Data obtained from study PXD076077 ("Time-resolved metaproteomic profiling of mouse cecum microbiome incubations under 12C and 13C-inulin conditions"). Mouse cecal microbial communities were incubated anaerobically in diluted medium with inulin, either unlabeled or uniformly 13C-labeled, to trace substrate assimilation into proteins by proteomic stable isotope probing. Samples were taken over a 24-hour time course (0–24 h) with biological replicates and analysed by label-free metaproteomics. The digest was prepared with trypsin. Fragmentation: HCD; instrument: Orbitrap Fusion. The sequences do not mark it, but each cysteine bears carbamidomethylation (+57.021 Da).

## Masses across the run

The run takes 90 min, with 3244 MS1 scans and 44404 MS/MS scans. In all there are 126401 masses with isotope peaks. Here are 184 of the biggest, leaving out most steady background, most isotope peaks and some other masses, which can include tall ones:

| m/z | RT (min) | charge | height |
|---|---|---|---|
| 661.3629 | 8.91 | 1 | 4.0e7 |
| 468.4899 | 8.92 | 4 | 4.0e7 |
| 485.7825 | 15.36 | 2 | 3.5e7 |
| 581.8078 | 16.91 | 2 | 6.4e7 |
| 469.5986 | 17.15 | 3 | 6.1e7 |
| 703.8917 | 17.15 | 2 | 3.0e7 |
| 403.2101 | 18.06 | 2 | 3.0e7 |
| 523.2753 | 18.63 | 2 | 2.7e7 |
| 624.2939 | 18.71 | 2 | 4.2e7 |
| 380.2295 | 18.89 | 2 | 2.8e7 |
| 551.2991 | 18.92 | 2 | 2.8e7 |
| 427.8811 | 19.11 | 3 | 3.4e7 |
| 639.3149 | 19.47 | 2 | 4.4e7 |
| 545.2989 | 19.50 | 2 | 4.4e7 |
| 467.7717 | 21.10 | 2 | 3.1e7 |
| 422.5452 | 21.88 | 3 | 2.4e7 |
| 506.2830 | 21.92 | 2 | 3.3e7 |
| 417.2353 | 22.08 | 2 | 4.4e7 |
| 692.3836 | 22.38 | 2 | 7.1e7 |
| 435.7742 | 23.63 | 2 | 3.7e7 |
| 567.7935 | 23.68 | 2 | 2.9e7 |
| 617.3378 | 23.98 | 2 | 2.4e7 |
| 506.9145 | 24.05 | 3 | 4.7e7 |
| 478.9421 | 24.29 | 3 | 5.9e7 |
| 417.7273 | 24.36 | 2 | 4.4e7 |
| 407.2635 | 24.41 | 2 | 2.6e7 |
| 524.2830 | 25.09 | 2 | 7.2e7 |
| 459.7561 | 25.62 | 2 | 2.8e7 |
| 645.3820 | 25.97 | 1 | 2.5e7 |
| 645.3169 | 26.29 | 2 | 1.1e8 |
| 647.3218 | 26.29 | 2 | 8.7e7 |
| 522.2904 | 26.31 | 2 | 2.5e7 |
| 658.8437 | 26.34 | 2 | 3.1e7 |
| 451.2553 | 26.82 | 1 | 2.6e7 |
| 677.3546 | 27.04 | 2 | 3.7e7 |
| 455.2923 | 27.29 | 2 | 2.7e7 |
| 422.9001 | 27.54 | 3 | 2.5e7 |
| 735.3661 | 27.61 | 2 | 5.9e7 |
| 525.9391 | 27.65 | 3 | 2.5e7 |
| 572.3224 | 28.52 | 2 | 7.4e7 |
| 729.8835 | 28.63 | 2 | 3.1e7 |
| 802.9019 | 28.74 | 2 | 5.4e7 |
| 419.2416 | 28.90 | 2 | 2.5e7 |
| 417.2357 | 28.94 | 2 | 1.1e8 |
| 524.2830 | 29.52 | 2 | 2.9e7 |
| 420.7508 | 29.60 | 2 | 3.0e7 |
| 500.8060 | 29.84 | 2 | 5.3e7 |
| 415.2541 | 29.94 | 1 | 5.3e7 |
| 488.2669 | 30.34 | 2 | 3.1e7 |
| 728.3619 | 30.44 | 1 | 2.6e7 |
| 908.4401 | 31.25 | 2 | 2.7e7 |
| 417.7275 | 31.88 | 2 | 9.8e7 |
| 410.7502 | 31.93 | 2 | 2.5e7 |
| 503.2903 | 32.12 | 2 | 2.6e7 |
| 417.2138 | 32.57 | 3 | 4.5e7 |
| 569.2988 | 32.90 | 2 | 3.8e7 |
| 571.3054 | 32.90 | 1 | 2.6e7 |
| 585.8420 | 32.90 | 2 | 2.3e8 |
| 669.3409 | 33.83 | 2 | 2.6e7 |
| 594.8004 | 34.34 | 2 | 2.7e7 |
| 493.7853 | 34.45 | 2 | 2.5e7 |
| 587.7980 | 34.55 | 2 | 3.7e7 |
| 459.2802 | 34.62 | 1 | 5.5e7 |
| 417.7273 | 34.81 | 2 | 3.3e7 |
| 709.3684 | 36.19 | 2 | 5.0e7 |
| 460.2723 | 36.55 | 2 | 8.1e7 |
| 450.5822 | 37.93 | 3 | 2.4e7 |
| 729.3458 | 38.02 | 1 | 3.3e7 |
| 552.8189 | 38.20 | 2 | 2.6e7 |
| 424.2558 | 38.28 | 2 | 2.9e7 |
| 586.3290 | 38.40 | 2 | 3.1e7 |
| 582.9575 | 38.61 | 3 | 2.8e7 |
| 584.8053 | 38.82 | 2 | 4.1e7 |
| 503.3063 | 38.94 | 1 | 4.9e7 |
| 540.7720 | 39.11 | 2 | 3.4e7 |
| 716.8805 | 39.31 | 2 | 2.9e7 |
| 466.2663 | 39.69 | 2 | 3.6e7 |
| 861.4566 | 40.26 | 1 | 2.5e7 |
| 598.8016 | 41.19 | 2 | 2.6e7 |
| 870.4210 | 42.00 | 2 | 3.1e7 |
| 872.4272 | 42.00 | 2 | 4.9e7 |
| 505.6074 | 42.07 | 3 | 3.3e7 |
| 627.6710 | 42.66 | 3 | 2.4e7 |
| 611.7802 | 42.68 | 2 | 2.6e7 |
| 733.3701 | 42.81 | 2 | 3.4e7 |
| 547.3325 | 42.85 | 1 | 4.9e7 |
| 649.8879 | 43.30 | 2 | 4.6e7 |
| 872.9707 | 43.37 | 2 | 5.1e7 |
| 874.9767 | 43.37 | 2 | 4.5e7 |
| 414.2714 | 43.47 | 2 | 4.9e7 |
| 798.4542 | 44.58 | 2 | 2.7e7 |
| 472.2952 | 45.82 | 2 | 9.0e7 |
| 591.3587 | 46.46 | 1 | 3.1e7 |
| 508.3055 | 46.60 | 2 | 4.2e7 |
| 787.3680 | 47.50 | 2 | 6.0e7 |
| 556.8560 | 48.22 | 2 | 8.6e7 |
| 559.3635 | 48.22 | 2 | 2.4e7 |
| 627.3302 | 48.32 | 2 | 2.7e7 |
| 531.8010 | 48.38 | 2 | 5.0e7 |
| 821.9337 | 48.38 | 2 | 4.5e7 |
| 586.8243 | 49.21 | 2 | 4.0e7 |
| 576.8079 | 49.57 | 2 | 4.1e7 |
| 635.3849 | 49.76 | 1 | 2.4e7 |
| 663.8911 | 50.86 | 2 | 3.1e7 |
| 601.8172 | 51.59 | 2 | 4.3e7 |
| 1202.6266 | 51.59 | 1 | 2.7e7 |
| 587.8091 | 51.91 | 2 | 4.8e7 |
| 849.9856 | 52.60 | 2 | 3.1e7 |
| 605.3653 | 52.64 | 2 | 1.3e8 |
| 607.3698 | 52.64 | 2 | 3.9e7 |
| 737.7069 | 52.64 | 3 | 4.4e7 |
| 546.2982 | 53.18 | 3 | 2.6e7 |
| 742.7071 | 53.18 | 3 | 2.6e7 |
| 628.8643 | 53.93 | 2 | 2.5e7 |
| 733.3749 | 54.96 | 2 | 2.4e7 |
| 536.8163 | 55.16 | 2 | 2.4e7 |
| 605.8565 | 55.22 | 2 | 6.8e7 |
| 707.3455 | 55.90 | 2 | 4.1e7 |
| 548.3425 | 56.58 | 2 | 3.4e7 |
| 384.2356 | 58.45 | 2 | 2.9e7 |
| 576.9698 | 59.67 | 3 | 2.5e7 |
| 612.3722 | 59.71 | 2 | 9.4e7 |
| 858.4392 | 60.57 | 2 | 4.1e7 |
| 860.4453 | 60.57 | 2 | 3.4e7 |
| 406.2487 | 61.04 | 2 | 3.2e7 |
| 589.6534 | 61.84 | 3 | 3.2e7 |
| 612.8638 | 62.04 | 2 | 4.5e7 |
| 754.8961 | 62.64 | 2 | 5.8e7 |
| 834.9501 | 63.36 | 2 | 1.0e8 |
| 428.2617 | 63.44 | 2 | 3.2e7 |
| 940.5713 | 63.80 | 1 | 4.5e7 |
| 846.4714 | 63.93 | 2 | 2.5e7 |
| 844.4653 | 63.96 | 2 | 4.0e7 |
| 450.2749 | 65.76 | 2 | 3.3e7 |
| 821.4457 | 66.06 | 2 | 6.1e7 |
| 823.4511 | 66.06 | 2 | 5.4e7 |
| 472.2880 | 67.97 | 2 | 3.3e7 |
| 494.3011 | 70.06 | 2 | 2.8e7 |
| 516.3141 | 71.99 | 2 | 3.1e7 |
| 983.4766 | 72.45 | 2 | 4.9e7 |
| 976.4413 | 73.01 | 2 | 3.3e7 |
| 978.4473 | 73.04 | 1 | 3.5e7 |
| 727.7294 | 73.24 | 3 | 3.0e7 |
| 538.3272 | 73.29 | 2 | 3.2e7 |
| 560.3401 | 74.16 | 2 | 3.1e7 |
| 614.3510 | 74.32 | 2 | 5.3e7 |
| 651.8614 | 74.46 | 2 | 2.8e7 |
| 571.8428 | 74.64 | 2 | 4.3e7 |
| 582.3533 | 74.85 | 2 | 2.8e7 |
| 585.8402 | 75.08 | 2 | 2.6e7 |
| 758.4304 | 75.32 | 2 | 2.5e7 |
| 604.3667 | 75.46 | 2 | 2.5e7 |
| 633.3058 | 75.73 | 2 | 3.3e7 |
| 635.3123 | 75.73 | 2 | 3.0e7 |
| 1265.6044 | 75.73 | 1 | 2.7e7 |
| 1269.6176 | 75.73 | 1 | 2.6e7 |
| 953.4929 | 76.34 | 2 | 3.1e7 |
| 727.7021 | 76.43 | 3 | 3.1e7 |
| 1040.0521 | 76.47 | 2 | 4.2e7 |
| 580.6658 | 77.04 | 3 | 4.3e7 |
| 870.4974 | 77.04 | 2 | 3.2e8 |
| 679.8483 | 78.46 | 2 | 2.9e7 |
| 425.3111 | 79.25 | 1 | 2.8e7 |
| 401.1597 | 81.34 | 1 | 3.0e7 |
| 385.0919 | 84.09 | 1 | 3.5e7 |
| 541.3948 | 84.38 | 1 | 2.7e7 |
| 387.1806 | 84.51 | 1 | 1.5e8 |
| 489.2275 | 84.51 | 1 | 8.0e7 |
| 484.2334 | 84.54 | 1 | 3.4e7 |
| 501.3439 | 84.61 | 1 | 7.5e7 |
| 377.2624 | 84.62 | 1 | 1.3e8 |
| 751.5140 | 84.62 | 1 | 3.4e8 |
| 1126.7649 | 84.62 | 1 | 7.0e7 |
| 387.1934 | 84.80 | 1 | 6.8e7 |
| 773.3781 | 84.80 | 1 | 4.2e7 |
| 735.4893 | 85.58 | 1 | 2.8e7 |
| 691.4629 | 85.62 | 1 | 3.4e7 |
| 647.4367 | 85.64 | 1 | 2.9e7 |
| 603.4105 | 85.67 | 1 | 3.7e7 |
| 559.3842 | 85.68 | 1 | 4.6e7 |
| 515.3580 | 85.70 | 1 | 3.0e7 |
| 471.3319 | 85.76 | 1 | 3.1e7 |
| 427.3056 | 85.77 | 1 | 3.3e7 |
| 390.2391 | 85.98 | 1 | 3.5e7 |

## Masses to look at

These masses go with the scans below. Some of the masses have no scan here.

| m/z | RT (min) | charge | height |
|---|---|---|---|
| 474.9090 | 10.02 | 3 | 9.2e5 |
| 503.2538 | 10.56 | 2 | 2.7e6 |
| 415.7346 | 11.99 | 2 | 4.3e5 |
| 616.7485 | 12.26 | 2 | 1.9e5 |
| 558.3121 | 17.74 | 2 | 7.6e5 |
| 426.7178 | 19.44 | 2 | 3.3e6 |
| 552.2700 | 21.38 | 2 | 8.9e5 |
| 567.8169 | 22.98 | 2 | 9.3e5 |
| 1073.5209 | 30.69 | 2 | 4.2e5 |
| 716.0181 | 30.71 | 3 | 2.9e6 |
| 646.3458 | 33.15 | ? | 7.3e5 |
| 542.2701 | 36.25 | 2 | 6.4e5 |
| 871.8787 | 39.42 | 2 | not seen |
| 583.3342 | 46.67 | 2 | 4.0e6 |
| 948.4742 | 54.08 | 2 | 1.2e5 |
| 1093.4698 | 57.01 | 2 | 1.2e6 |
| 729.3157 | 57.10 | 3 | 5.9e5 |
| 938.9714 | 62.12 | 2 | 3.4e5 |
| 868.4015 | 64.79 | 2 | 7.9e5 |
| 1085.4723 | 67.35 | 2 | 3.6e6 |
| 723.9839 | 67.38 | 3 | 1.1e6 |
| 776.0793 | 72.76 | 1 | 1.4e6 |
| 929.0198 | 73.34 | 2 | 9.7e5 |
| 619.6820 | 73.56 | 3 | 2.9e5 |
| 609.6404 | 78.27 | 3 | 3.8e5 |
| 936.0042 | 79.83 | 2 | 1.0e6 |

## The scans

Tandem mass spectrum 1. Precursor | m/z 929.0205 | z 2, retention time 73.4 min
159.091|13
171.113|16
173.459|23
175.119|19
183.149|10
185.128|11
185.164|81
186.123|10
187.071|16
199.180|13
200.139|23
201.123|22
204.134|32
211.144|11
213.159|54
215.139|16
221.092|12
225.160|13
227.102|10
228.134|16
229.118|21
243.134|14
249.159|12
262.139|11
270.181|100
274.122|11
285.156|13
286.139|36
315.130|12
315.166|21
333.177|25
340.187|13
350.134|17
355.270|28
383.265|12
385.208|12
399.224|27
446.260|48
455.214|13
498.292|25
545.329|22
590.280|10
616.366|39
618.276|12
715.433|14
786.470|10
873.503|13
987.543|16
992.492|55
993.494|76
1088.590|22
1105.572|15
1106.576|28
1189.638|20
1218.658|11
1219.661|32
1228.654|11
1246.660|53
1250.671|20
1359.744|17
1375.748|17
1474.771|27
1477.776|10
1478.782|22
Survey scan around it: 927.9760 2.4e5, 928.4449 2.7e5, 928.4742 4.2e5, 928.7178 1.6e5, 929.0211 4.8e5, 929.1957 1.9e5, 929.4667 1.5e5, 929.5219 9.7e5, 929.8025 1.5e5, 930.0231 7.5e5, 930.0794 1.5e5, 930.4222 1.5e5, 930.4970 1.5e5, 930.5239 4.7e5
Match: VIGIDLGTTNSAVAVLEGK (almost certain)
Assigned peaks: internal-IG at 171.113 | a2 at 185.164 | y2-H2O at 186.123 | internal-EG at 187.071 | internal-ID-CO at 201.123 | y2 at 204.134 | b2 at 213.159 | internal-LE-CO at 215.139 | internal-ID at 229.118 | internal-LE at 243.134 | b3 at 270.181 | internal-GID at 286.139 | y3-H2O at 315.166 | y3 at 333.177 | a4 at 355.270 | b4 at 383.265 | internal-IGID at 399.224 | y4 at 446.260 | b5 at 498.292 | y5 at 545.329 | y6 at 616.366 | y7 at 715.433 | y8 at 786.470 | y9 at 873.503 | y10 at 987.543 | y11 at 1088.590 | y12 at 1189.638 | y13-H2O at 1228.654 | y13 at 1246.660 | y14 at 1359.744 | y15 at 1474.771

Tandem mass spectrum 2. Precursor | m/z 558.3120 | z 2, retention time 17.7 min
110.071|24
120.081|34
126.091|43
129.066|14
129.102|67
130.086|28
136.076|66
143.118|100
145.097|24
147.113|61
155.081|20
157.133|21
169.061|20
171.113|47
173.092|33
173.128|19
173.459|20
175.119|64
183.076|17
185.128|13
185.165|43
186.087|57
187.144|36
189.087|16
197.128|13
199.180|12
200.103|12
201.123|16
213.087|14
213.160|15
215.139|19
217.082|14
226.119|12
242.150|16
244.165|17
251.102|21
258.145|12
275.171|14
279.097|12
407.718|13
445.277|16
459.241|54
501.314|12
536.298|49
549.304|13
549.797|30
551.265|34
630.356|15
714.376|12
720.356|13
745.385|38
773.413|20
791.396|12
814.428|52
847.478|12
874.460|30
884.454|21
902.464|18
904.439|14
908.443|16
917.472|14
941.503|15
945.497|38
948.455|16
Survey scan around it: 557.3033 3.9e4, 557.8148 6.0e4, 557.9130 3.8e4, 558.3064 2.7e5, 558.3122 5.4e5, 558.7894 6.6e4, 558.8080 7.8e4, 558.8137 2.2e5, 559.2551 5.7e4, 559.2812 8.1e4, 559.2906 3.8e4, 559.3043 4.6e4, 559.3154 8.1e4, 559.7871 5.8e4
Match: TLRDEVINR (almost certain)
Assigned peaks: y1 at 175.119 | a2 at 187.144 | b2-H2O at 197.128 | b2 at 215.139 | y4 at 501.314 | prec-H2O++ at 549.304 | prec-NH3++ at 549.797 | y5 at 630.356 | b6 at 714.376 | y6 at 745.385 | y7-NH3 at 884.454 | b8 at 941.503

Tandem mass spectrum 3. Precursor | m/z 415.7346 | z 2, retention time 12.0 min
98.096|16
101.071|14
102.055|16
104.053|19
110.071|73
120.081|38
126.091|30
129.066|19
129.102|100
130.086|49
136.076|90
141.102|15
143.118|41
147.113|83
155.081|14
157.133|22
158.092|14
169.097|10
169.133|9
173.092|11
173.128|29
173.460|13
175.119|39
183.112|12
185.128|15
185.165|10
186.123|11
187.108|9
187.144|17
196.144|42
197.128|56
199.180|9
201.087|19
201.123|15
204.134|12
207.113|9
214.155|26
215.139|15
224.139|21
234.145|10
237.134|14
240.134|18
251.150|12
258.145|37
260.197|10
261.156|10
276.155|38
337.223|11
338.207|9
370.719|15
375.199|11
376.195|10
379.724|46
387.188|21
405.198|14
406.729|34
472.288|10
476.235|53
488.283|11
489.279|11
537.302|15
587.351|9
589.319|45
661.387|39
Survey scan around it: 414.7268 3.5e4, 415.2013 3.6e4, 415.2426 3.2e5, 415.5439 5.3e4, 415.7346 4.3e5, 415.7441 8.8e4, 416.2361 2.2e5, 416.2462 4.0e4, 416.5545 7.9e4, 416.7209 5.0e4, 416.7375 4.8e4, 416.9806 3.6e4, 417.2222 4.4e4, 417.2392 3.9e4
Match: QILAEEK (highly likely)
Assigned peaks: a1 at 101.071 | immonium E at 102.055 | y1-H2O at 129.102 | y1-NH3 at 130.086 | y1 at 147.113 | a2 at 214.155 | b2-H2O at 224.139 | y2-H2O at 258.145 | y2 at 276.155 | b3-H2O at 337.223 | b3-NH3 at 338.207 | y3-H2O at 387.188 | y3 at 405.198 | prec-H2O++ at 406.729 | y4 at 476.235 | b5-H2O at 537.302 | y5 at 589.319

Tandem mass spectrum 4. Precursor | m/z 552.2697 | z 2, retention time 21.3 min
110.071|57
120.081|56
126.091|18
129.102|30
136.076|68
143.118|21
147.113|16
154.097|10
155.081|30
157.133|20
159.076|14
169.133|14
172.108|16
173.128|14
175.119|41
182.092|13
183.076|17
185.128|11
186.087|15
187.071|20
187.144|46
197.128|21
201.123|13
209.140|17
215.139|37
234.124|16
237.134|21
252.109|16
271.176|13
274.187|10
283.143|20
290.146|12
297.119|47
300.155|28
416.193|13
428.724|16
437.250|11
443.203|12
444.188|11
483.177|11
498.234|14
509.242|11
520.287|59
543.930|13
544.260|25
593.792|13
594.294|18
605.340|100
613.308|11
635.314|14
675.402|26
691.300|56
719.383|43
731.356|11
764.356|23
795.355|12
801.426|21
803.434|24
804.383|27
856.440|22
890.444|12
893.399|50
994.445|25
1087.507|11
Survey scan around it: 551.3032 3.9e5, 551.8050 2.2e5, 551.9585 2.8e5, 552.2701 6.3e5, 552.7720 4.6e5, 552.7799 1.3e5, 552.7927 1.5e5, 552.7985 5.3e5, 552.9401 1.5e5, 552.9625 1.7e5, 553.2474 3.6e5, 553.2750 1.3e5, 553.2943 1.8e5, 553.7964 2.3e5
Match: DALLSQADDR (highly likely)
Assigned peaks: a2 at 159.076 | y1 at 175.119 | b2 at 187.071 | y2 at 290.146 | b3 at 300.155 | y6 at 691.300 | y7 at 804.383

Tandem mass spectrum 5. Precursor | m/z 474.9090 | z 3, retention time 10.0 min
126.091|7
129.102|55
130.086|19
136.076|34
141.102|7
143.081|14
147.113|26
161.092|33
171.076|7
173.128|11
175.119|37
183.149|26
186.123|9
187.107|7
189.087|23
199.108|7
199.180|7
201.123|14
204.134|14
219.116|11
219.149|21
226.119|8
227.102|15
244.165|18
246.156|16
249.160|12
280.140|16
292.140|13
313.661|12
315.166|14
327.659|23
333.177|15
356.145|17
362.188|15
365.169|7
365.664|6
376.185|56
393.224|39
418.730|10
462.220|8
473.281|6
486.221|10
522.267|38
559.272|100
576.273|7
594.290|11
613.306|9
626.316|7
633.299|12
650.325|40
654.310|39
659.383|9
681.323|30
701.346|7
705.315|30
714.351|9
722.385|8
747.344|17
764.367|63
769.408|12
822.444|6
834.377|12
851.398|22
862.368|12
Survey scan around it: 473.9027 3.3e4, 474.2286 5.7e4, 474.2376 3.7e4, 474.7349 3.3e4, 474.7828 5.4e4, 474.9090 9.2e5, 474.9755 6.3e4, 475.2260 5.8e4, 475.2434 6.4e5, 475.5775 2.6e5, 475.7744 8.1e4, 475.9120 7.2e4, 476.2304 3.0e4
Match: GPHHGPAPIPEEGK (almost certain)
Assigned peaks: y1-H2O at 129.102 | y1-NH3 at 130.086 | y1 at 147.113 | y2-H2O at 186.123 | y2-NH3 at 187.107 | y2 at 204.134 | internal-GPA at 226.119 | y5++ at 280.140 | b3 at 292.140 | y3-H2O at 315.166 | b7++ at 327.659 | y3 at 333.177 | internal-PEE at 356.145 | b8++ at 376.185 | y4 at 462.220 | b5 at 486.221 | y5 at 559.272 | a7 at 626.316 | b7 at 654.310 | y7 at 769.408

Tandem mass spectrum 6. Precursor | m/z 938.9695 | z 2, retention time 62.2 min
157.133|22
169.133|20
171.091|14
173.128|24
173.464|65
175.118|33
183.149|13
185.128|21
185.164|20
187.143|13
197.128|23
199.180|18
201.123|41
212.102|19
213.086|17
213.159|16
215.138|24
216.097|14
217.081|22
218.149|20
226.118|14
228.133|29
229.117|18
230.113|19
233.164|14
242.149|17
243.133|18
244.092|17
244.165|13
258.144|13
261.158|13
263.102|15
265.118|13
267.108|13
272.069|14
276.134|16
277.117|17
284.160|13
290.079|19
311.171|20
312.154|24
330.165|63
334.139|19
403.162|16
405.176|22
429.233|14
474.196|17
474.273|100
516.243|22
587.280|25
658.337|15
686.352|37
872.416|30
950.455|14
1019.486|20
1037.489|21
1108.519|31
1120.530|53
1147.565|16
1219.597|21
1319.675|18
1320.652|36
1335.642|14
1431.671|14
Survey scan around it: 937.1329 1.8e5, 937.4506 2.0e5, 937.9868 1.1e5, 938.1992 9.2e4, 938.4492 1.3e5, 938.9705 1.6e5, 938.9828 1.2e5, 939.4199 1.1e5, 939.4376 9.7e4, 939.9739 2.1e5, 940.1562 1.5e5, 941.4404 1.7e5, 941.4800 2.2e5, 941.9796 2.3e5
Match: TDIVQTVTFGEPDPMVK (almost certain)
Assigned peaks: b2 at 217.081 | b3-H2O at 312.154 | b3 at 330.165 | internal-FGE at 334.139 | b4 at 429.233 | y4 at 474.273 | b6 at 658.337 | y6 at 686.352 | y8 at 872.416 | y9 at 1019.486 | y10 at 1120.530 | y11 at 1219.597 | y12 at 1320.652 | y13-NH3 at 1431.671

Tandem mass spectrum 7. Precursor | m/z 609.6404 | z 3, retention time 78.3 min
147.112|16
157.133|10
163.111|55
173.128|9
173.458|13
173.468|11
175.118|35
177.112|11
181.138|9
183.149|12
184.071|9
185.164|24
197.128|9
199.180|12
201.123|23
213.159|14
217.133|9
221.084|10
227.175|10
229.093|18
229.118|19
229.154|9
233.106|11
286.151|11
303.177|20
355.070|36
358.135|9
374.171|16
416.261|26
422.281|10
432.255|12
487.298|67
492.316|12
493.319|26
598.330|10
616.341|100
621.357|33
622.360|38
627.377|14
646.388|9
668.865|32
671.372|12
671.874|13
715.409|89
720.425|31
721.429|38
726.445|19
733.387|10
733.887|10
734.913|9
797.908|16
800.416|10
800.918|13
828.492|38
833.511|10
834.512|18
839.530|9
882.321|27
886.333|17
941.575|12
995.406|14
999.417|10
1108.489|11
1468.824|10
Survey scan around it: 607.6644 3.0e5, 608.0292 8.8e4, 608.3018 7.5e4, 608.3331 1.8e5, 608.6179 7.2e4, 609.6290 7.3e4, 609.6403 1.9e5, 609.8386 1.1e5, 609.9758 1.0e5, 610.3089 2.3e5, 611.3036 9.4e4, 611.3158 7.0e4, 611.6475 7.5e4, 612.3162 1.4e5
Match: none found

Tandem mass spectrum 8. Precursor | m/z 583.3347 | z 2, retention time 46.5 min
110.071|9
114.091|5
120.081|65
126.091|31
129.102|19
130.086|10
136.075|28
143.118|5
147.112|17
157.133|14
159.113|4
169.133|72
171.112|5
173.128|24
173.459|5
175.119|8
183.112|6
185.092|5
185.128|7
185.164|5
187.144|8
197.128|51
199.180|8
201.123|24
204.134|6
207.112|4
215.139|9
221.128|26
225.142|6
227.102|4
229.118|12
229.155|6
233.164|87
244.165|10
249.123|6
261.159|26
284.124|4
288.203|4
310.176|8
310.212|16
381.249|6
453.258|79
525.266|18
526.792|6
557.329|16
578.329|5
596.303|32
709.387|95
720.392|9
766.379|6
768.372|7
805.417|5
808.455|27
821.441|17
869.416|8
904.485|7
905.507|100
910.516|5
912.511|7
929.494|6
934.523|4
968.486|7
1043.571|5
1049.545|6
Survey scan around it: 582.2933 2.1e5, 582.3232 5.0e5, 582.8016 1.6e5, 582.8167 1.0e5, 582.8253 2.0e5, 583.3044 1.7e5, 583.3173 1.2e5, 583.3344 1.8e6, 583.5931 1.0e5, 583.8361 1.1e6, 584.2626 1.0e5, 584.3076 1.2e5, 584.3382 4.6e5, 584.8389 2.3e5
Match: IFPVLAGSAYK (almost certain)
Assigned peaks: immonium F at 120.081 | y1-H2O at 129.102 | y1-NH3 at 130.086 | immonium Y at 136.075 | y1 at 147.112 | internal-LA-CO at 157.133 | internal-PV-CO at 169.133 | internal-LA at 185.128 | internal-PV at 197.128 | a2 at 233.164 | b2 at 261.159 | y2 at 310.176 | internal-PVL at 310.212 | internal-PVLA at 381.249 | y9++ at 453.258 | y5 at 525.266 | y10++ at 526.792 | y6 at 596.303 | y7 at 709.387 | y8 at 808.455 | y9 at 905.507

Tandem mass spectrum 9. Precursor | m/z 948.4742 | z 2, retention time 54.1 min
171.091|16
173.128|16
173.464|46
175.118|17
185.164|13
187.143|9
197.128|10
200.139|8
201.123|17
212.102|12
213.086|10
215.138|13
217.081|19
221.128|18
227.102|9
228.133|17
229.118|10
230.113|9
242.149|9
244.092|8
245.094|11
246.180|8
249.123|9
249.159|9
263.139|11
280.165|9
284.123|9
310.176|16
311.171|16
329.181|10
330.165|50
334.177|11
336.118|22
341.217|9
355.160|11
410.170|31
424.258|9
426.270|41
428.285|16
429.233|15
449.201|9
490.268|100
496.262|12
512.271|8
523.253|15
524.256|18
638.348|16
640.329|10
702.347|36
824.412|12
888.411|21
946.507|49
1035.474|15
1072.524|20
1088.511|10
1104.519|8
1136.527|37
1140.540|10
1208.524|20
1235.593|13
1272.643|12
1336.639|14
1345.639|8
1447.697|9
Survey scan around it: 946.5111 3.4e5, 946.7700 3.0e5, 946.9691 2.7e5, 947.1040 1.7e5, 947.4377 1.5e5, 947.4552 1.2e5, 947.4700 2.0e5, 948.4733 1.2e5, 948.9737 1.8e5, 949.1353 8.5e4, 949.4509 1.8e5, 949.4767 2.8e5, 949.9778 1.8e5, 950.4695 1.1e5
Match: TDIVQTVTFGEPDPM(+15.99)VK selected as M+3 (almost certain)
Assigned peaks: b2 at 217.081 | y2 at 246.180 | internal-GEP at 284.123 | internal-VQT-H2O at 311.171 | internal-VQT at 329.181 | b3 at 330.165 | internal-IVQ at 341.217 | y4-CH4SO at 426.270 | b4 at 429.233 | y4 at 490.268 | y6-CH4SO at 638.348 | b6-H2O at 640.329 | y6 at 702.347 | y8-CH4SO at 824.412 | y8 at 888.411 | y9 at 1035.474 | y10-CH4SO at 1072.524 | y10 at 1136.527 | y11 at 1235.593 | y12-CH4SO at 1272.643 | y12 at 1336.639

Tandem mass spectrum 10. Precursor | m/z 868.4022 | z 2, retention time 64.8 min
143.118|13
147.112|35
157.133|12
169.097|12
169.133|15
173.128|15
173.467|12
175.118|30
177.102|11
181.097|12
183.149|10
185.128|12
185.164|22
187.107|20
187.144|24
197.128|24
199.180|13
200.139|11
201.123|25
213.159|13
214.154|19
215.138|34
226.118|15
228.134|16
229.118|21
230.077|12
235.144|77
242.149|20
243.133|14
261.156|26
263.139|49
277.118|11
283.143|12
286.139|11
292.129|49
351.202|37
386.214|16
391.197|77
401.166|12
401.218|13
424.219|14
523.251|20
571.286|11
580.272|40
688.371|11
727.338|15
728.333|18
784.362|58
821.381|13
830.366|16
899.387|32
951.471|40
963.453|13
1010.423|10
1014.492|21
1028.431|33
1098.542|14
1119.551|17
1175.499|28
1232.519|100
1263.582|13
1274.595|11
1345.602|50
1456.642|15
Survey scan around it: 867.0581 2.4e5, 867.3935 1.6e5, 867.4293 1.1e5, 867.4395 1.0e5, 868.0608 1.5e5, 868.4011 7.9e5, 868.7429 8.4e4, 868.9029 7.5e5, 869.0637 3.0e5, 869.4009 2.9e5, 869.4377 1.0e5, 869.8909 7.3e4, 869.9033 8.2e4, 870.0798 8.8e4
Match: VYQLGFEDGFGGDGFK (almost certain)
Assigned peaks: y1 at 147.112 | internal-QL-CO at 214.154 | internal-GGD at 230.077 | a2 at 235.144 | internal-QL at 242.149 | b2 at 263.139 | internal-FE at 277.118 | internal-YQ at 292.129 | y3 at 351.202 | b3 at 391.197 | y5 at 523.251 | y6 at 580.272 | y7 at 727.338 | y14-H2O++ at 728.333 | y8 at 784.362 | y9 at 899.387 | y10-H2O at 1010.423 | y10 at 1028.431 | y11 at 1175.499 | y12 at 1232.519 | y13 at 1345.602 | y14-NH3 at 1456.642

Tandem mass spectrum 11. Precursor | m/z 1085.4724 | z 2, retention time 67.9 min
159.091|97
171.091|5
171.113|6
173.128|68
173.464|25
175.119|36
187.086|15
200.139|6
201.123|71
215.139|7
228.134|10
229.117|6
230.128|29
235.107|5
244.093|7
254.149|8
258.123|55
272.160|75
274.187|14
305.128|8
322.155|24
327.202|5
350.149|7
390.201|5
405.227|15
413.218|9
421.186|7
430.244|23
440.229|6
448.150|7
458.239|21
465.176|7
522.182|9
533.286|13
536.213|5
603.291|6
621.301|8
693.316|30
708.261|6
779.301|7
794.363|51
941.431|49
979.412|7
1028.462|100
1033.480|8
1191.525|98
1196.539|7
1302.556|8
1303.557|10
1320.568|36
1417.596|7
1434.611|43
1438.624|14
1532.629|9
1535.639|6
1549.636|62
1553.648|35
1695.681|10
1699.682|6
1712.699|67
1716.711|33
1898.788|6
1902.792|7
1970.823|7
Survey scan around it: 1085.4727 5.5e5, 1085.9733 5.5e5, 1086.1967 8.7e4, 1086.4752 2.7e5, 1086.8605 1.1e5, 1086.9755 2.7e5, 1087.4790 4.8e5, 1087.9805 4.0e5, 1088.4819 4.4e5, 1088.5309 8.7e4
Match: TVAWYDNEYSFTCQMVR (almost certain)
Assigned peaks: immonium W at 159.091 | internal-VA at 171.113 | a2 at 173.128 | y1 at 175.119 | b2 at 201.123 | internal-AW-CO at 230.128 | internal-SF at 235.107 | internal-NE at 244.093 | b3-H2O at 254.149 | internal-AW at 258.123 | b3 at 272.160 | y2 at 274.187 | internal-WY-CO at 322.155 | internal-WY at 350.149 | y3 at 405.227 | internal-AWY at 421.186 | a4 at 430.244 | b4-H2O at 440.229 | b4 at 458.239 | internal-WYD at 465.176 | internal-YDNE at 522.182 | y4 at 533.286 | internal-AWYD at 536.213 | b5-H2O at 603.291 | b5 at 621.301 | y5 at 693.316 | y6 at 794.363 | y7 at 941.431 | b8 at 979.412 | y8 at 1028.462 | y9 at 1191.525 | y10-H2O at 1302.556 | y10-H2O isotope at 1303.557 | y10 at 1320.568 | y11-NH3 at 1417.596 | y11 at 1434.611 | y12 at 1549.636 | y13-NH3 at 1695.681 | y13 at 1712.699 | y14 at 1898.788

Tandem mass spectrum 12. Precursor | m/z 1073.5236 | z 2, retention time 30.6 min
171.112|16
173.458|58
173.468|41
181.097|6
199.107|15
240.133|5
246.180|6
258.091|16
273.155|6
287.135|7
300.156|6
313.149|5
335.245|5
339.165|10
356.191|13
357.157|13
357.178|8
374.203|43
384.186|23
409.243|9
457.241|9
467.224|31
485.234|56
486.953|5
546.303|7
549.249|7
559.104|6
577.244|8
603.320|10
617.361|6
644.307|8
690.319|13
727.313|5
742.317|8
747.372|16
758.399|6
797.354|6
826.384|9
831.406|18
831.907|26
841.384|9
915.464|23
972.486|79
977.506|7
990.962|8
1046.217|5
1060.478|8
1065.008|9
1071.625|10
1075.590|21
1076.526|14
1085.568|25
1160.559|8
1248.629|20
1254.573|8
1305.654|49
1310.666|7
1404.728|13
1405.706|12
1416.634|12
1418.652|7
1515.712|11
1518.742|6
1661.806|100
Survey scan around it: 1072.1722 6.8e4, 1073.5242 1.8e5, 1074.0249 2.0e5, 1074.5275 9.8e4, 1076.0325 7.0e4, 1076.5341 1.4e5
Match: TPTGQPCVGYIGPAGSGHYVK (almost certain)
Assigned peaks: a2 at 171.112 | b2-H2O at 181.097 | b2 at 199.107 | y2 at 246.180 | internal-PC at 258.091 | internal-TGQ at 287.135 | b3 at 300.156 | internal-PAGS at 313.149 | b4-H2O at 339.165 | internal-PCV at 357.157 | b4 at 357.178 | internal-PTGQ at 384.186 | y3 at 409.243 | a5 at 457.241 | b5-H2O at 467.224 | b5 at 485.234 | y4 at 546.303 | internal-PCVGY at 577.244 | y5 at 603.320 | b7 at 742.317 | y7 at 747.372 | y16++ at 831.406 | y16++ isotope at 831.907 | b8 at 841.384 | y9 at 915.464 | y10 at 972.486 | prec-NH3++ at 1065.008 | y11 at 1085.568 | y12 at 1248.629 | y13 at 1305.654 | y14 at 1404.728 | y16 at 1661.806

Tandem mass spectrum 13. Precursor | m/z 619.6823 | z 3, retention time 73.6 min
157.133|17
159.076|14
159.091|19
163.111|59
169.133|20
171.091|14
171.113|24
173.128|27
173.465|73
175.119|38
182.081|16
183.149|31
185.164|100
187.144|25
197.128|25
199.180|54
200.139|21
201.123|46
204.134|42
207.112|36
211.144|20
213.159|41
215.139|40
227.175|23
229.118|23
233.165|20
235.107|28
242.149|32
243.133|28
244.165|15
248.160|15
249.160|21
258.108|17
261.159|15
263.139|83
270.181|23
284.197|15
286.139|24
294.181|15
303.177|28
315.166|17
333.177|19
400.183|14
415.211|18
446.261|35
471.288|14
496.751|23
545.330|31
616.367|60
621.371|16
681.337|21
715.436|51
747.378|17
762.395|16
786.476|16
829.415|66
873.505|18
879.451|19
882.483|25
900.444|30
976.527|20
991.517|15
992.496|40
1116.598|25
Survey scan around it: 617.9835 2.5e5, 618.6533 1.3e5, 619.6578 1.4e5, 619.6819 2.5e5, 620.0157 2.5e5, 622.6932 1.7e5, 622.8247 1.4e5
Same neutral mass as scan 1, at another charge and at about the same time. Recurring here: scan 1's y2, y3, y4, y5, y6, y7, y8 and y9.
Match: VIGIDLGTTNSAVAVLEGK (almost certain)
Assigned peaks: a2 at 185.164 | y2 at 204.134 | b2 at 213.159 | internal-AVA at 242.149 | b3 at 270.181 | internal-IGI at 284.197 | internal-GID at 286.139 | y3-H2O at 315.166 | y3 at 333.177 | y4 at 446.261 | y5 at 545.330 | y6 at 616.367 | y7 at 715.436 | y8 at 786.476 | y9 at 873.505

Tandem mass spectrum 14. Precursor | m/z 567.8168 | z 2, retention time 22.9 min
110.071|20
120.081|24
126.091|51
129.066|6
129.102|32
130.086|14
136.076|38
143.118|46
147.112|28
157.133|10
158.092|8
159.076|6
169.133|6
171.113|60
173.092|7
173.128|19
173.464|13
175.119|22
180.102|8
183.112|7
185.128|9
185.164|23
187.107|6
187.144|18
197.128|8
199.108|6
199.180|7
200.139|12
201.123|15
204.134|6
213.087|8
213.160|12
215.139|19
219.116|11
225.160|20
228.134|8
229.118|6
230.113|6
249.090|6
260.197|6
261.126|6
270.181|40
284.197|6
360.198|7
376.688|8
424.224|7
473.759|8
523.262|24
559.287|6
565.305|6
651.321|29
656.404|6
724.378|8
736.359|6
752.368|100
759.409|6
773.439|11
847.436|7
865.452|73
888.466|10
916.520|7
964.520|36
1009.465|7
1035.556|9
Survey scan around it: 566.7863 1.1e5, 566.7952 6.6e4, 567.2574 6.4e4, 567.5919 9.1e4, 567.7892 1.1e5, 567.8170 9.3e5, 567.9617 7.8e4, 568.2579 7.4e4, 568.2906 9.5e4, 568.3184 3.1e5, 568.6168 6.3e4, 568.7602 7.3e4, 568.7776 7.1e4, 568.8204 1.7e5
Match: VAVLTQYNAR (about even) / VAVITQYNAR (about even)
I/L variants: identical fragment masses.
Assigned peaks (top candidate): immonium Y at 136.076 | a2 at 143.118 | y1-NH3 at 158.092 | b2 at 171.113 | y1 at 175.119 | internal-VL-CO at 185.164 | internal-LT-CO at 187.144 | internal-LT-H2O at 197.128 | internal-VL at 213.160 | internal-LT at 215.139 | internal-TQ at 230.113 | b3 at 270.181 | internal-AVL at 284.197 | y3 at 360.198 | y6++ at 376.688 | y7-H2O++ at 424.224 | y8-H2O++ at 473.759 | y4 at 523.262 | y5 at 651.321 | y6 at 752.368 | y7-H2O at 847.436 | y7 at 865.452 | y8 at 964.520 | y9 at 1035.556

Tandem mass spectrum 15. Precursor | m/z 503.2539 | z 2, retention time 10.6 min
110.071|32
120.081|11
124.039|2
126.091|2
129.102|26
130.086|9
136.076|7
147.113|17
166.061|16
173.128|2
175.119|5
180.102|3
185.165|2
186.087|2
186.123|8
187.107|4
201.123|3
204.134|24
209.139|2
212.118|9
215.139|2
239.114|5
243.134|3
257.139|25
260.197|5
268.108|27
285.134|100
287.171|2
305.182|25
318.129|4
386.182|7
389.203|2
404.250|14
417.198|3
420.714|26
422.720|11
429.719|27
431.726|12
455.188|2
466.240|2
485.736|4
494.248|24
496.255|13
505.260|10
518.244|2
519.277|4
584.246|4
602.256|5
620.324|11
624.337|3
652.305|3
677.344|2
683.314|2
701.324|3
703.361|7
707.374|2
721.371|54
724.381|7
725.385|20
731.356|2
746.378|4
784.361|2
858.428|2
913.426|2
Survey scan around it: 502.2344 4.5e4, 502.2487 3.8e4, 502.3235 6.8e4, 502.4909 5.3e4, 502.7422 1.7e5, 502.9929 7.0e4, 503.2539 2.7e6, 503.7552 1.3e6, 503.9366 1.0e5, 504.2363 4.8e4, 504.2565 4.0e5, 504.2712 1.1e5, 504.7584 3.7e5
Match: FHTTDVTGK (almost certain)
Assigned peaks: immonium H at 110.071 | immonium F at 120.081 | y1-H2O at 129.102 | y1-NH3 at 130.086 | y1 at 147.113 | internal-VT-CO at 173.128 | y2-H2O at 186.123 | y2-NH3 at 187.107 | internal-VT at 201.123 | y2 at 204.134 | internal-HT at 239.114 | a2 at 257.139 | b2 at 285.134 | y3-H2O at 287.171 | y3 at 305.182 | internal-TTD at 318.129 | b3 at 386.182 | y4 at 404.250 | internal-TTDV at 417.198 | y8-H2O++ at 420.714 | y8++ at 429.719 | internal-HTTD at 455.188 | prec-H2O++ at 494.248 | y5 at 519.277 | b5-H2O at 584.246 | b5 at 602.256 | y6 at 620.324 | b6-H2O at 683.314 | b6 at 701.324 | y7-H2O at 703.361 | y7 at 721.371 | b7-H2O at 784.361 | y8 at 858.428

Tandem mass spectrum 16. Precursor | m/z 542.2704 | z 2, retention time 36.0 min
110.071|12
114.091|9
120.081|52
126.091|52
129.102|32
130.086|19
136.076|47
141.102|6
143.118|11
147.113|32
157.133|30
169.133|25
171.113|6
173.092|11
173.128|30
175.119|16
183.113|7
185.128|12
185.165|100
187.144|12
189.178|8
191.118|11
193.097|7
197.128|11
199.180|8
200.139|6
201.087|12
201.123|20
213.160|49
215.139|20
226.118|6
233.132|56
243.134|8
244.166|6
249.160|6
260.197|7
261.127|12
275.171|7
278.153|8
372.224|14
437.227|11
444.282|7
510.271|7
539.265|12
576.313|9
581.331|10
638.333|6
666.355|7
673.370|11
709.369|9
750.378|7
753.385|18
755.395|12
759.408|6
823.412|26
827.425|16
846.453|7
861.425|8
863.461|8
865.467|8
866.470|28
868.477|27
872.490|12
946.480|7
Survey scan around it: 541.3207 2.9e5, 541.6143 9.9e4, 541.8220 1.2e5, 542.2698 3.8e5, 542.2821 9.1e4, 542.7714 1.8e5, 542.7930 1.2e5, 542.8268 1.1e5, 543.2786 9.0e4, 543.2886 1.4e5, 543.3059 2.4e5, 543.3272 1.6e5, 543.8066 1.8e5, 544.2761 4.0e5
Match: M(+15.99)INAVNFMK (almost certain)
Assigned peaks: immonium F at 120.081 | y1-H2O at 129.102 | y1-NH3 at 130.086 | y1 at 147.113 | b2-CH4SO at 197.128 | a2 at 233.132 | b2 at 261.127 | y2 at 278.153 | prec-CH4SO++ at 510.271 | y4 at 539.265 | y5 at 638.333 | y6 at 709.369 | y7 at 823.412

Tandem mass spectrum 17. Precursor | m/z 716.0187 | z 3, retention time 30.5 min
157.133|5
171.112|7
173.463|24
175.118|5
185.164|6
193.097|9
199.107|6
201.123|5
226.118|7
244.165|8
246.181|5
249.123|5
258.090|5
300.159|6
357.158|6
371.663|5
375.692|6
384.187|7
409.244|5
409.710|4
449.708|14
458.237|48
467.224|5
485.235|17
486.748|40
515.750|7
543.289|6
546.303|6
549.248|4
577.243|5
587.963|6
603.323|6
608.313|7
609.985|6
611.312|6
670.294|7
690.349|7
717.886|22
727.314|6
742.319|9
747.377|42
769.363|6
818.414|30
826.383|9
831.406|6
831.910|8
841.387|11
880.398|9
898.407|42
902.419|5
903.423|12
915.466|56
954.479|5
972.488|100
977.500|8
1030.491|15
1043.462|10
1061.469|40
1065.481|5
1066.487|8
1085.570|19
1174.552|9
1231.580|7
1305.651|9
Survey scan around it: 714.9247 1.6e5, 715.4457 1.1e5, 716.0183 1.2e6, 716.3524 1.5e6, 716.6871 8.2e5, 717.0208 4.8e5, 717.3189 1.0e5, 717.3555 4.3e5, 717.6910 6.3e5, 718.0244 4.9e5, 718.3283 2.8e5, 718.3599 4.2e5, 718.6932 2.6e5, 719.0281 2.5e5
The same neutral mass as scan 12, in a different charge state and at about the same time. Shared peaks include scan 12's y4, y5, y7, y9, y10, y11, y13 and y16++.
Match: TPTGQPCVGYIGPAGSGHYVK (highly likely)
Assigned peaks: a2 at 171.112 | b2 at 199.107 | internal-QP at 226.118 | y2 at 246.181 | internal-PC at 258.090 | internal-PCV at 357.158 | internal-PTGQ at 384.187 | y3 at 409.244 | y8++ at 409.710 | y9++ at 458.237 | b5-H2O at 467.224 | b5 at 485.235 | y10++ at 486.748 | y11++ at 543.289 | y4 at 546.303 | internal-PCVGY at 577.243 | y5 at 603.323 | y6 at 690.349 | b7 at 742.319 | y7 at 747.377 | y8 at 818.414 | y16++ at 831.406 | y16++ isotope at 831.910 | b8 at 841.387 | b9-H2O at 880.398 | b9 at 898.407 | y9 at 915.466 | y10-H2O at 954.479 | y10 at 972.488 | b10-H2O at 1043.462 | b10 at 1061.469 | y11 at 1085.570 | b11 at 1174.552 | b12 at 1231.580 | y13 at 1305.651

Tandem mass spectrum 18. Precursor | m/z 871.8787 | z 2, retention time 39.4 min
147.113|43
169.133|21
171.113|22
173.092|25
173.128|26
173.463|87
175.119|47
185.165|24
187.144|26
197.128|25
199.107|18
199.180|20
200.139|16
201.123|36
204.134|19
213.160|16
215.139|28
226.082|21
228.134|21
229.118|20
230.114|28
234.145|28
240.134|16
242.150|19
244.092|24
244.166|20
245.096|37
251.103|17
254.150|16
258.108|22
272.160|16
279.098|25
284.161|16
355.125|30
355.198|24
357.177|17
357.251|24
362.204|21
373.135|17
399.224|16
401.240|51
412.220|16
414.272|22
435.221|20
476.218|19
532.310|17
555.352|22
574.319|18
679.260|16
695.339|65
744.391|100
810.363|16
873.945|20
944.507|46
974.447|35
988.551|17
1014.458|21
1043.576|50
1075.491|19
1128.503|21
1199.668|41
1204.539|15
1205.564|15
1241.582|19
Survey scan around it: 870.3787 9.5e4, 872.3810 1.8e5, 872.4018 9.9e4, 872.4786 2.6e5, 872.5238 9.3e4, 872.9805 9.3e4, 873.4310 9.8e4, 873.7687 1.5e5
Match: ENEELNGFDPYSNSK (almost certain)
Assigned peaks: y1 at 147.113 | b2-H2O at 226.082 | y2 at 234.145 | b2 at 244.092 | b3-H2O at 355.125 | b3 at 373.135 | y4 at 435.221 | y6 at 695.339 | y7 at 810.363 | y9 at 1014.458 | y10 at 1128.503 | y11 at 1241.582

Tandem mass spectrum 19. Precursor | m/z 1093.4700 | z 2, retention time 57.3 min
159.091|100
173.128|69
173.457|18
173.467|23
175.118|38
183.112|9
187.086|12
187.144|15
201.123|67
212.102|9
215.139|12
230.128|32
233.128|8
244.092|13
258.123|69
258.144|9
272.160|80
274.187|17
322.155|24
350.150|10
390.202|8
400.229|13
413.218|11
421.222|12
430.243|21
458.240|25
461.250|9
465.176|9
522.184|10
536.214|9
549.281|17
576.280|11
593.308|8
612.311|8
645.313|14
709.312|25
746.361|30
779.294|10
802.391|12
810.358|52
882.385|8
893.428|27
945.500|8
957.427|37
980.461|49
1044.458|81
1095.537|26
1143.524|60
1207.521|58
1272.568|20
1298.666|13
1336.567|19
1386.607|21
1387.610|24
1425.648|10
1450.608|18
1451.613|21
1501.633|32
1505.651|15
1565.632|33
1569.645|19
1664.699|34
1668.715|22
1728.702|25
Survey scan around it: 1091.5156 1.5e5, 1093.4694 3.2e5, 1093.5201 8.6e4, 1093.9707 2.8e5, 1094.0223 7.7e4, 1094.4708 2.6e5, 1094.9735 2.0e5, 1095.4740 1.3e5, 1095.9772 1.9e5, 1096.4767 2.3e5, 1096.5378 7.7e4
Compared with scan 11, the neutral mass is about 16.00 Da heavier. The peaks in common include scan 11's b2, b3, b4, y1 and y2. Moved by the same mass: scan 11's y3 to 421.222, y4 to 549.281, y5 to 709.312, y6 to 810.358, y7 to 957.427.
Match: TVAWYDNEYSFTCQM(+15.99)VR (almost certain)
Assigned peaks: immonium W at 159.091 | a2 at 173.128 | y1 at 175.118 | b2-H2O at 183.112 | b2 at 201.123 | internal-AW-CO at 230.128 | internal-NE at 244.092 | internal-AW at 258.123 | b3 at 272.160 | y2 at 274.187 | internal-WY-CO at 322.155 | internal-WY at 350.150 | y3 at 421.222 | a4 at 430.243 | b4 at 458.240 | internal-WYD at 465.176 | internal-YDNE at 522.184 | internal-AWYD at 536.214 | y4 at 549.281 | y5-CH4SO at 645.313 | y5 at 709.312 | y6-CH4SO at 746.361 | y6 at 810.358 | y7-CH4SO at 893.428 | y7 at 957.427 | y8-CH4SO at 980.461 | y8 at 1044.458 | y9-CH4SO at 1143.524 | y9 at 1207.521 | y10-CH4SO at 1272.568 | y10 at 1336.567 | y11-CH4SO at 1386.607 | y11-CH4SO isotope at 1387.610 | y11 at 1450.608 | y11 isotope at 1451.613 | y12-CH4SO at 1501.633 | y12 at 1565.632 | y13-CH4SO at 1664.699 | y13 at 1728.702

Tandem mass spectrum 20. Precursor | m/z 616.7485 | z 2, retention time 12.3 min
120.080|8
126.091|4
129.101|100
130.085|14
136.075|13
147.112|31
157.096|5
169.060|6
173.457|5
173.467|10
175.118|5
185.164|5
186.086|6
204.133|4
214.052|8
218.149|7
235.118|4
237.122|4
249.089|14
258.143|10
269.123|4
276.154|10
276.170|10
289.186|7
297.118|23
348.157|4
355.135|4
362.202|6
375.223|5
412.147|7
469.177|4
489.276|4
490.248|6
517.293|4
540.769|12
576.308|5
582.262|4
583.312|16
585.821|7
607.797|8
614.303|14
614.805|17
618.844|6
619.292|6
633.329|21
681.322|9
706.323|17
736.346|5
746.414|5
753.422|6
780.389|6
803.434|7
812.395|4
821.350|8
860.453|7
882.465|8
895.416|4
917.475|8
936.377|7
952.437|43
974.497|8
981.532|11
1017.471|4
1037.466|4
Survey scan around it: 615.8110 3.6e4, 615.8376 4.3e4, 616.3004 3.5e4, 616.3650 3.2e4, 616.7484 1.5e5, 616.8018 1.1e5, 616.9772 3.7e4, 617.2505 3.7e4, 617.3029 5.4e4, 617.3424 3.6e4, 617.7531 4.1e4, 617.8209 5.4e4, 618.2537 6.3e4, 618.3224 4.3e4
Match: (-17.03)-QGQDDSEDVEK (almost certain)
Assigned peaks: y1-H2O at 129.101 | y1-NH3 at 130.085 | y1 at 147.112 | b2 at 169.060 | y2-H2O at 258.143 | a3 at 269.123 | y2 at 276.154 | b3 at 297.118 | y3 at 375.223 | b4 at 412.147 | y4 at 490.248 | y5 at 619.292 | y6 at 706.323 | y7 at 821.350 | y8 at 936.377

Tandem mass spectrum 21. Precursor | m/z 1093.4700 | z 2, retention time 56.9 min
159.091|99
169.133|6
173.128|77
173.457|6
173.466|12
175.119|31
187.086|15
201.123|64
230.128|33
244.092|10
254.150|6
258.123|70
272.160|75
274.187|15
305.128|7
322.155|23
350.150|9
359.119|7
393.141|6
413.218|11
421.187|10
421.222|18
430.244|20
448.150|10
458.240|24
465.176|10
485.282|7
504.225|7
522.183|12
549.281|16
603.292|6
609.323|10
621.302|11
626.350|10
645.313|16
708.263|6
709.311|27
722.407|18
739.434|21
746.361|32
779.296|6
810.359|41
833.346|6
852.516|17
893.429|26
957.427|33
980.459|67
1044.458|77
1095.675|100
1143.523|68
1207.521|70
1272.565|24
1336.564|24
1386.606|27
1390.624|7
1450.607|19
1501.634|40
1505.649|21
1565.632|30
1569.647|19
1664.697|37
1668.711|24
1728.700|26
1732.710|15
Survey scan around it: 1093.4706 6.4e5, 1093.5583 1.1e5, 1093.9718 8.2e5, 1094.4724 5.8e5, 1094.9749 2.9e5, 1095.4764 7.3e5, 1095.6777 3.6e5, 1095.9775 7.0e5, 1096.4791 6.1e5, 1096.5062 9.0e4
Same precursor as scan 19 and at about the same time. Shared peaks include that scan's y6, y7, y8, y9, y10, y11, y12 and y13.
Match: TVAWYDNEYSFTCQM(+15.99)VR (almost certain)
Assigned peaks: immonium W at 159.091 | a2 at 173.128 | y1 at 175.119 | b2 at 201.123 | internal-AW-CO at 230.128 | internal-NE at 244.092 | b3-H2O at 254.150 | internal-AW at 258.123 | b3 at 272.160 | y2 at 274.187 | internal-WY-CO at 322.155 | internal-WY at 350.150 | internal-DNE at 359.119 | internal-YDN at 393.141 | internal-AWY at 421.187 | y3 at 421.222 | a4 at 430.244 | b4 at 458.240 | internal-WYD at 465.176 | y4-CH4SO at 485.282 | internal-YDNE at 522.183 | y4 at 549.281 | b5-H2O at 603.292 | b5 at 621.302 | y5-CH4SO at 645.313 | y5 at 709.311 | y6-CH4SO at 746.361 | y6 at 810.359 | b7-NH3 at 833.346 | y7-CH4SO at 893.429 | y7 at 957.427 | y8-CH4SO at 980.459 | y8 at 1044.458 | y9-CH4SO at 1143.523 | y9 at 1207.521 | y10-CH4SO at 1272.565 | y10 at 1336.564 | y11-CH4SO at 1386.606 | y11 at 1450.607 | y12-CH4SO at 1501.634 | y12 at 1565.632 | y13-CH4SO at 1664.697 | y13 at 1728.700

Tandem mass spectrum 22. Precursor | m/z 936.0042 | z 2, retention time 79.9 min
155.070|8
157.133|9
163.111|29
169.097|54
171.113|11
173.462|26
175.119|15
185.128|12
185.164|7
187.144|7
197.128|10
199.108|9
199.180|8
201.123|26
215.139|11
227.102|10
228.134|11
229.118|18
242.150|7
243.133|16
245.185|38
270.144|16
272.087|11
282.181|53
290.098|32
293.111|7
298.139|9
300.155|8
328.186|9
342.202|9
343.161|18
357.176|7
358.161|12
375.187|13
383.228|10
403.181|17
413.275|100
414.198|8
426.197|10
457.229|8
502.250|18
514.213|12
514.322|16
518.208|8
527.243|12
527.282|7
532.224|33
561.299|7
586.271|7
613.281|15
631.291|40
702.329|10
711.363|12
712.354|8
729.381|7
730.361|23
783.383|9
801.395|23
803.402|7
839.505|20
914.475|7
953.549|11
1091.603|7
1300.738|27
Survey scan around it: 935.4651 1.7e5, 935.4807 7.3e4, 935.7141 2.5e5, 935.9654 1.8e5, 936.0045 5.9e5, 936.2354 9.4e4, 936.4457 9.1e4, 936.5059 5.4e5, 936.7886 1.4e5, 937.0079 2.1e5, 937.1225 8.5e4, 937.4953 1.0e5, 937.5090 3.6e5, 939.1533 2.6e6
Match: SSDIEVVAINDLTTPALL (almost certain)
Assigned peaks: y2 at 245.185 | internal-TPA at 270.144 | b3-H2O at 272.087 | internal-PAL at 282.181 | b3 at 290.098 | internal-TTP at 300.155 | internal-EVV at 328.186 | internal-IEV at 342.202 | internal-IND at 343.161 | internal-DIE at 358.161 | a4 at 375.187 | internal-TPAL at 383.228 | b4 at 403.181 | y4 at 413.275 | internal-AIND at 414.198 | internal-DIEV at 457.229 | b5-H2O at 514.213 | y5 at 514.322 | b5 at 532.224 | b6-H2O at 613.281 | b6 at 631.291 | b7-H2O at 712.354 | b7 at 730.361 | b8-H2O at 783.383 | b8 at 801.395 | b9 at 914.475

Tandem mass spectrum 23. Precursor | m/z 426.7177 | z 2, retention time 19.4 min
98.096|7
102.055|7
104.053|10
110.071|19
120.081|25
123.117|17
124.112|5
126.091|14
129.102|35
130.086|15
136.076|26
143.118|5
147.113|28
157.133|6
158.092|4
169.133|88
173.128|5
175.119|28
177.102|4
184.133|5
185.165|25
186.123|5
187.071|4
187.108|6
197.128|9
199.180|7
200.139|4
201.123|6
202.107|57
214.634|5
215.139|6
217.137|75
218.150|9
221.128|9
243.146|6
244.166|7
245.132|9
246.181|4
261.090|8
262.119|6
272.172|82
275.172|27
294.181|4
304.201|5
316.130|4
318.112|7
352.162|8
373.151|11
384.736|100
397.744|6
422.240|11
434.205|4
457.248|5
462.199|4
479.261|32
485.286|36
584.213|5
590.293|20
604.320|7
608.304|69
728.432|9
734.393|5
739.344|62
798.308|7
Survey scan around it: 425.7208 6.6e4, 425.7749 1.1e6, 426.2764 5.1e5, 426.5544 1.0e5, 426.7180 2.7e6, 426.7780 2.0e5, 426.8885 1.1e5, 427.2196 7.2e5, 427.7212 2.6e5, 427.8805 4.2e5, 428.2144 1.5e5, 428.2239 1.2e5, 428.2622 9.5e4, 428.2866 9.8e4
Match: IMEGFGAK (almost certain)
Assigned peaks: immonium E at 102.055 | immonium M at 104.053 | immonium F at 120.081 | y1-H2O at 129.102 | y1-NH3 at 130.086 | y1 at 147.113 | y2-H2O at 200.139 | y2-NH3 at 201.123 | a2 at 217.137 | y2 at 218.150 | b2 at 245.132 | internal-GFG at 262.119 | y3 at 275.172 | internal-MEG at 318.112 | y4 at 422.240 | y5 at 479.261 | y6-H2O at 590.293 | y6 at 608.304 | y7 at 739.344

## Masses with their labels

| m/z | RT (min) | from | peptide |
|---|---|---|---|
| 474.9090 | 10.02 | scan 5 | GPHHGPAPIPEEGK |
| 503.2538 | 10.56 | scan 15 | FHTTDVTGK |
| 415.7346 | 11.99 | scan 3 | QILAEEK |
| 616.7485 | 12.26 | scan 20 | (-17.03)-QGQDDSEDVEK |
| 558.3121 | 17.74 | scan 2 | TLRDEVINR |
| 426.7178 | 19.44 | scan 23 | IMEGFGAK |
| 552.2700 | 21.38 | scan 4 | DALLSQADDR |
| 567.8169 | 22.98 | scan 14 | VAVLTQYNAR (I or L uncertain) |
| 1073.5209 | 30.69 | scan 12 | TPTGQPCVGYIGPAGSGHYVK |
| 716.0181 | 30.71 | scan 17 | TPTGQPCVGYIGPAGSGHYVK |
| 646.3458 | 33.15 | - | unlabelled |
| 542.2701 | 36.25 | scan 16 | M(+15.99)INAVNFMK |
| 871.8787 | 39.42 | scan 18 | ENEELNGFDPYSNSK |
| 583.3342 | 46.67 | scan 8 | IFPVLAGSAYK |
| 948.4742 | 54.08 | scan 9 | TDIVQTVTFGEPDPM(+15.99)VK selected as M+3 |
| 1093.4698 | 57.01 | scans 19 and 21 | TVAWYDNEYSFTCQM(+15.99)VR |
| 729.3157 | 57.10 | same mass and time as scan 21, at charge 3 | TVAWYDNEYSFTCQM(+15.99)VR |
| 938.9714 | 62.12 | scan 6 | TDIVQTVTFGEPDPMVK |
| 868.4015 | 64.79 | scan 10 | VYQLGFEDGFGGDGFK |
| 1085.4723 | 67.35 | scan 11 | TVAWYDNEYSFTCQMVR |
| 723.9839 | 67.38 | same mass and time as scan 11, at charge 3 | TVAWYDNEYSFTCQMVR |
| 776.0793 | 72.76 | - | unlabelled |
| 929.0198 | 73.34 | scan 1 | VIGIDLGTTNSAVAVLEGK |
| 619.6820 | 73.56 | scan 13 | VIGIDLGTTNSAVAVLEGK |
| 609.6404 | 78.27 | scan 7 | unlabelled |
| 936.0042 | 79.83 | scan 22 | SSDIEVVAINDLTTPALL |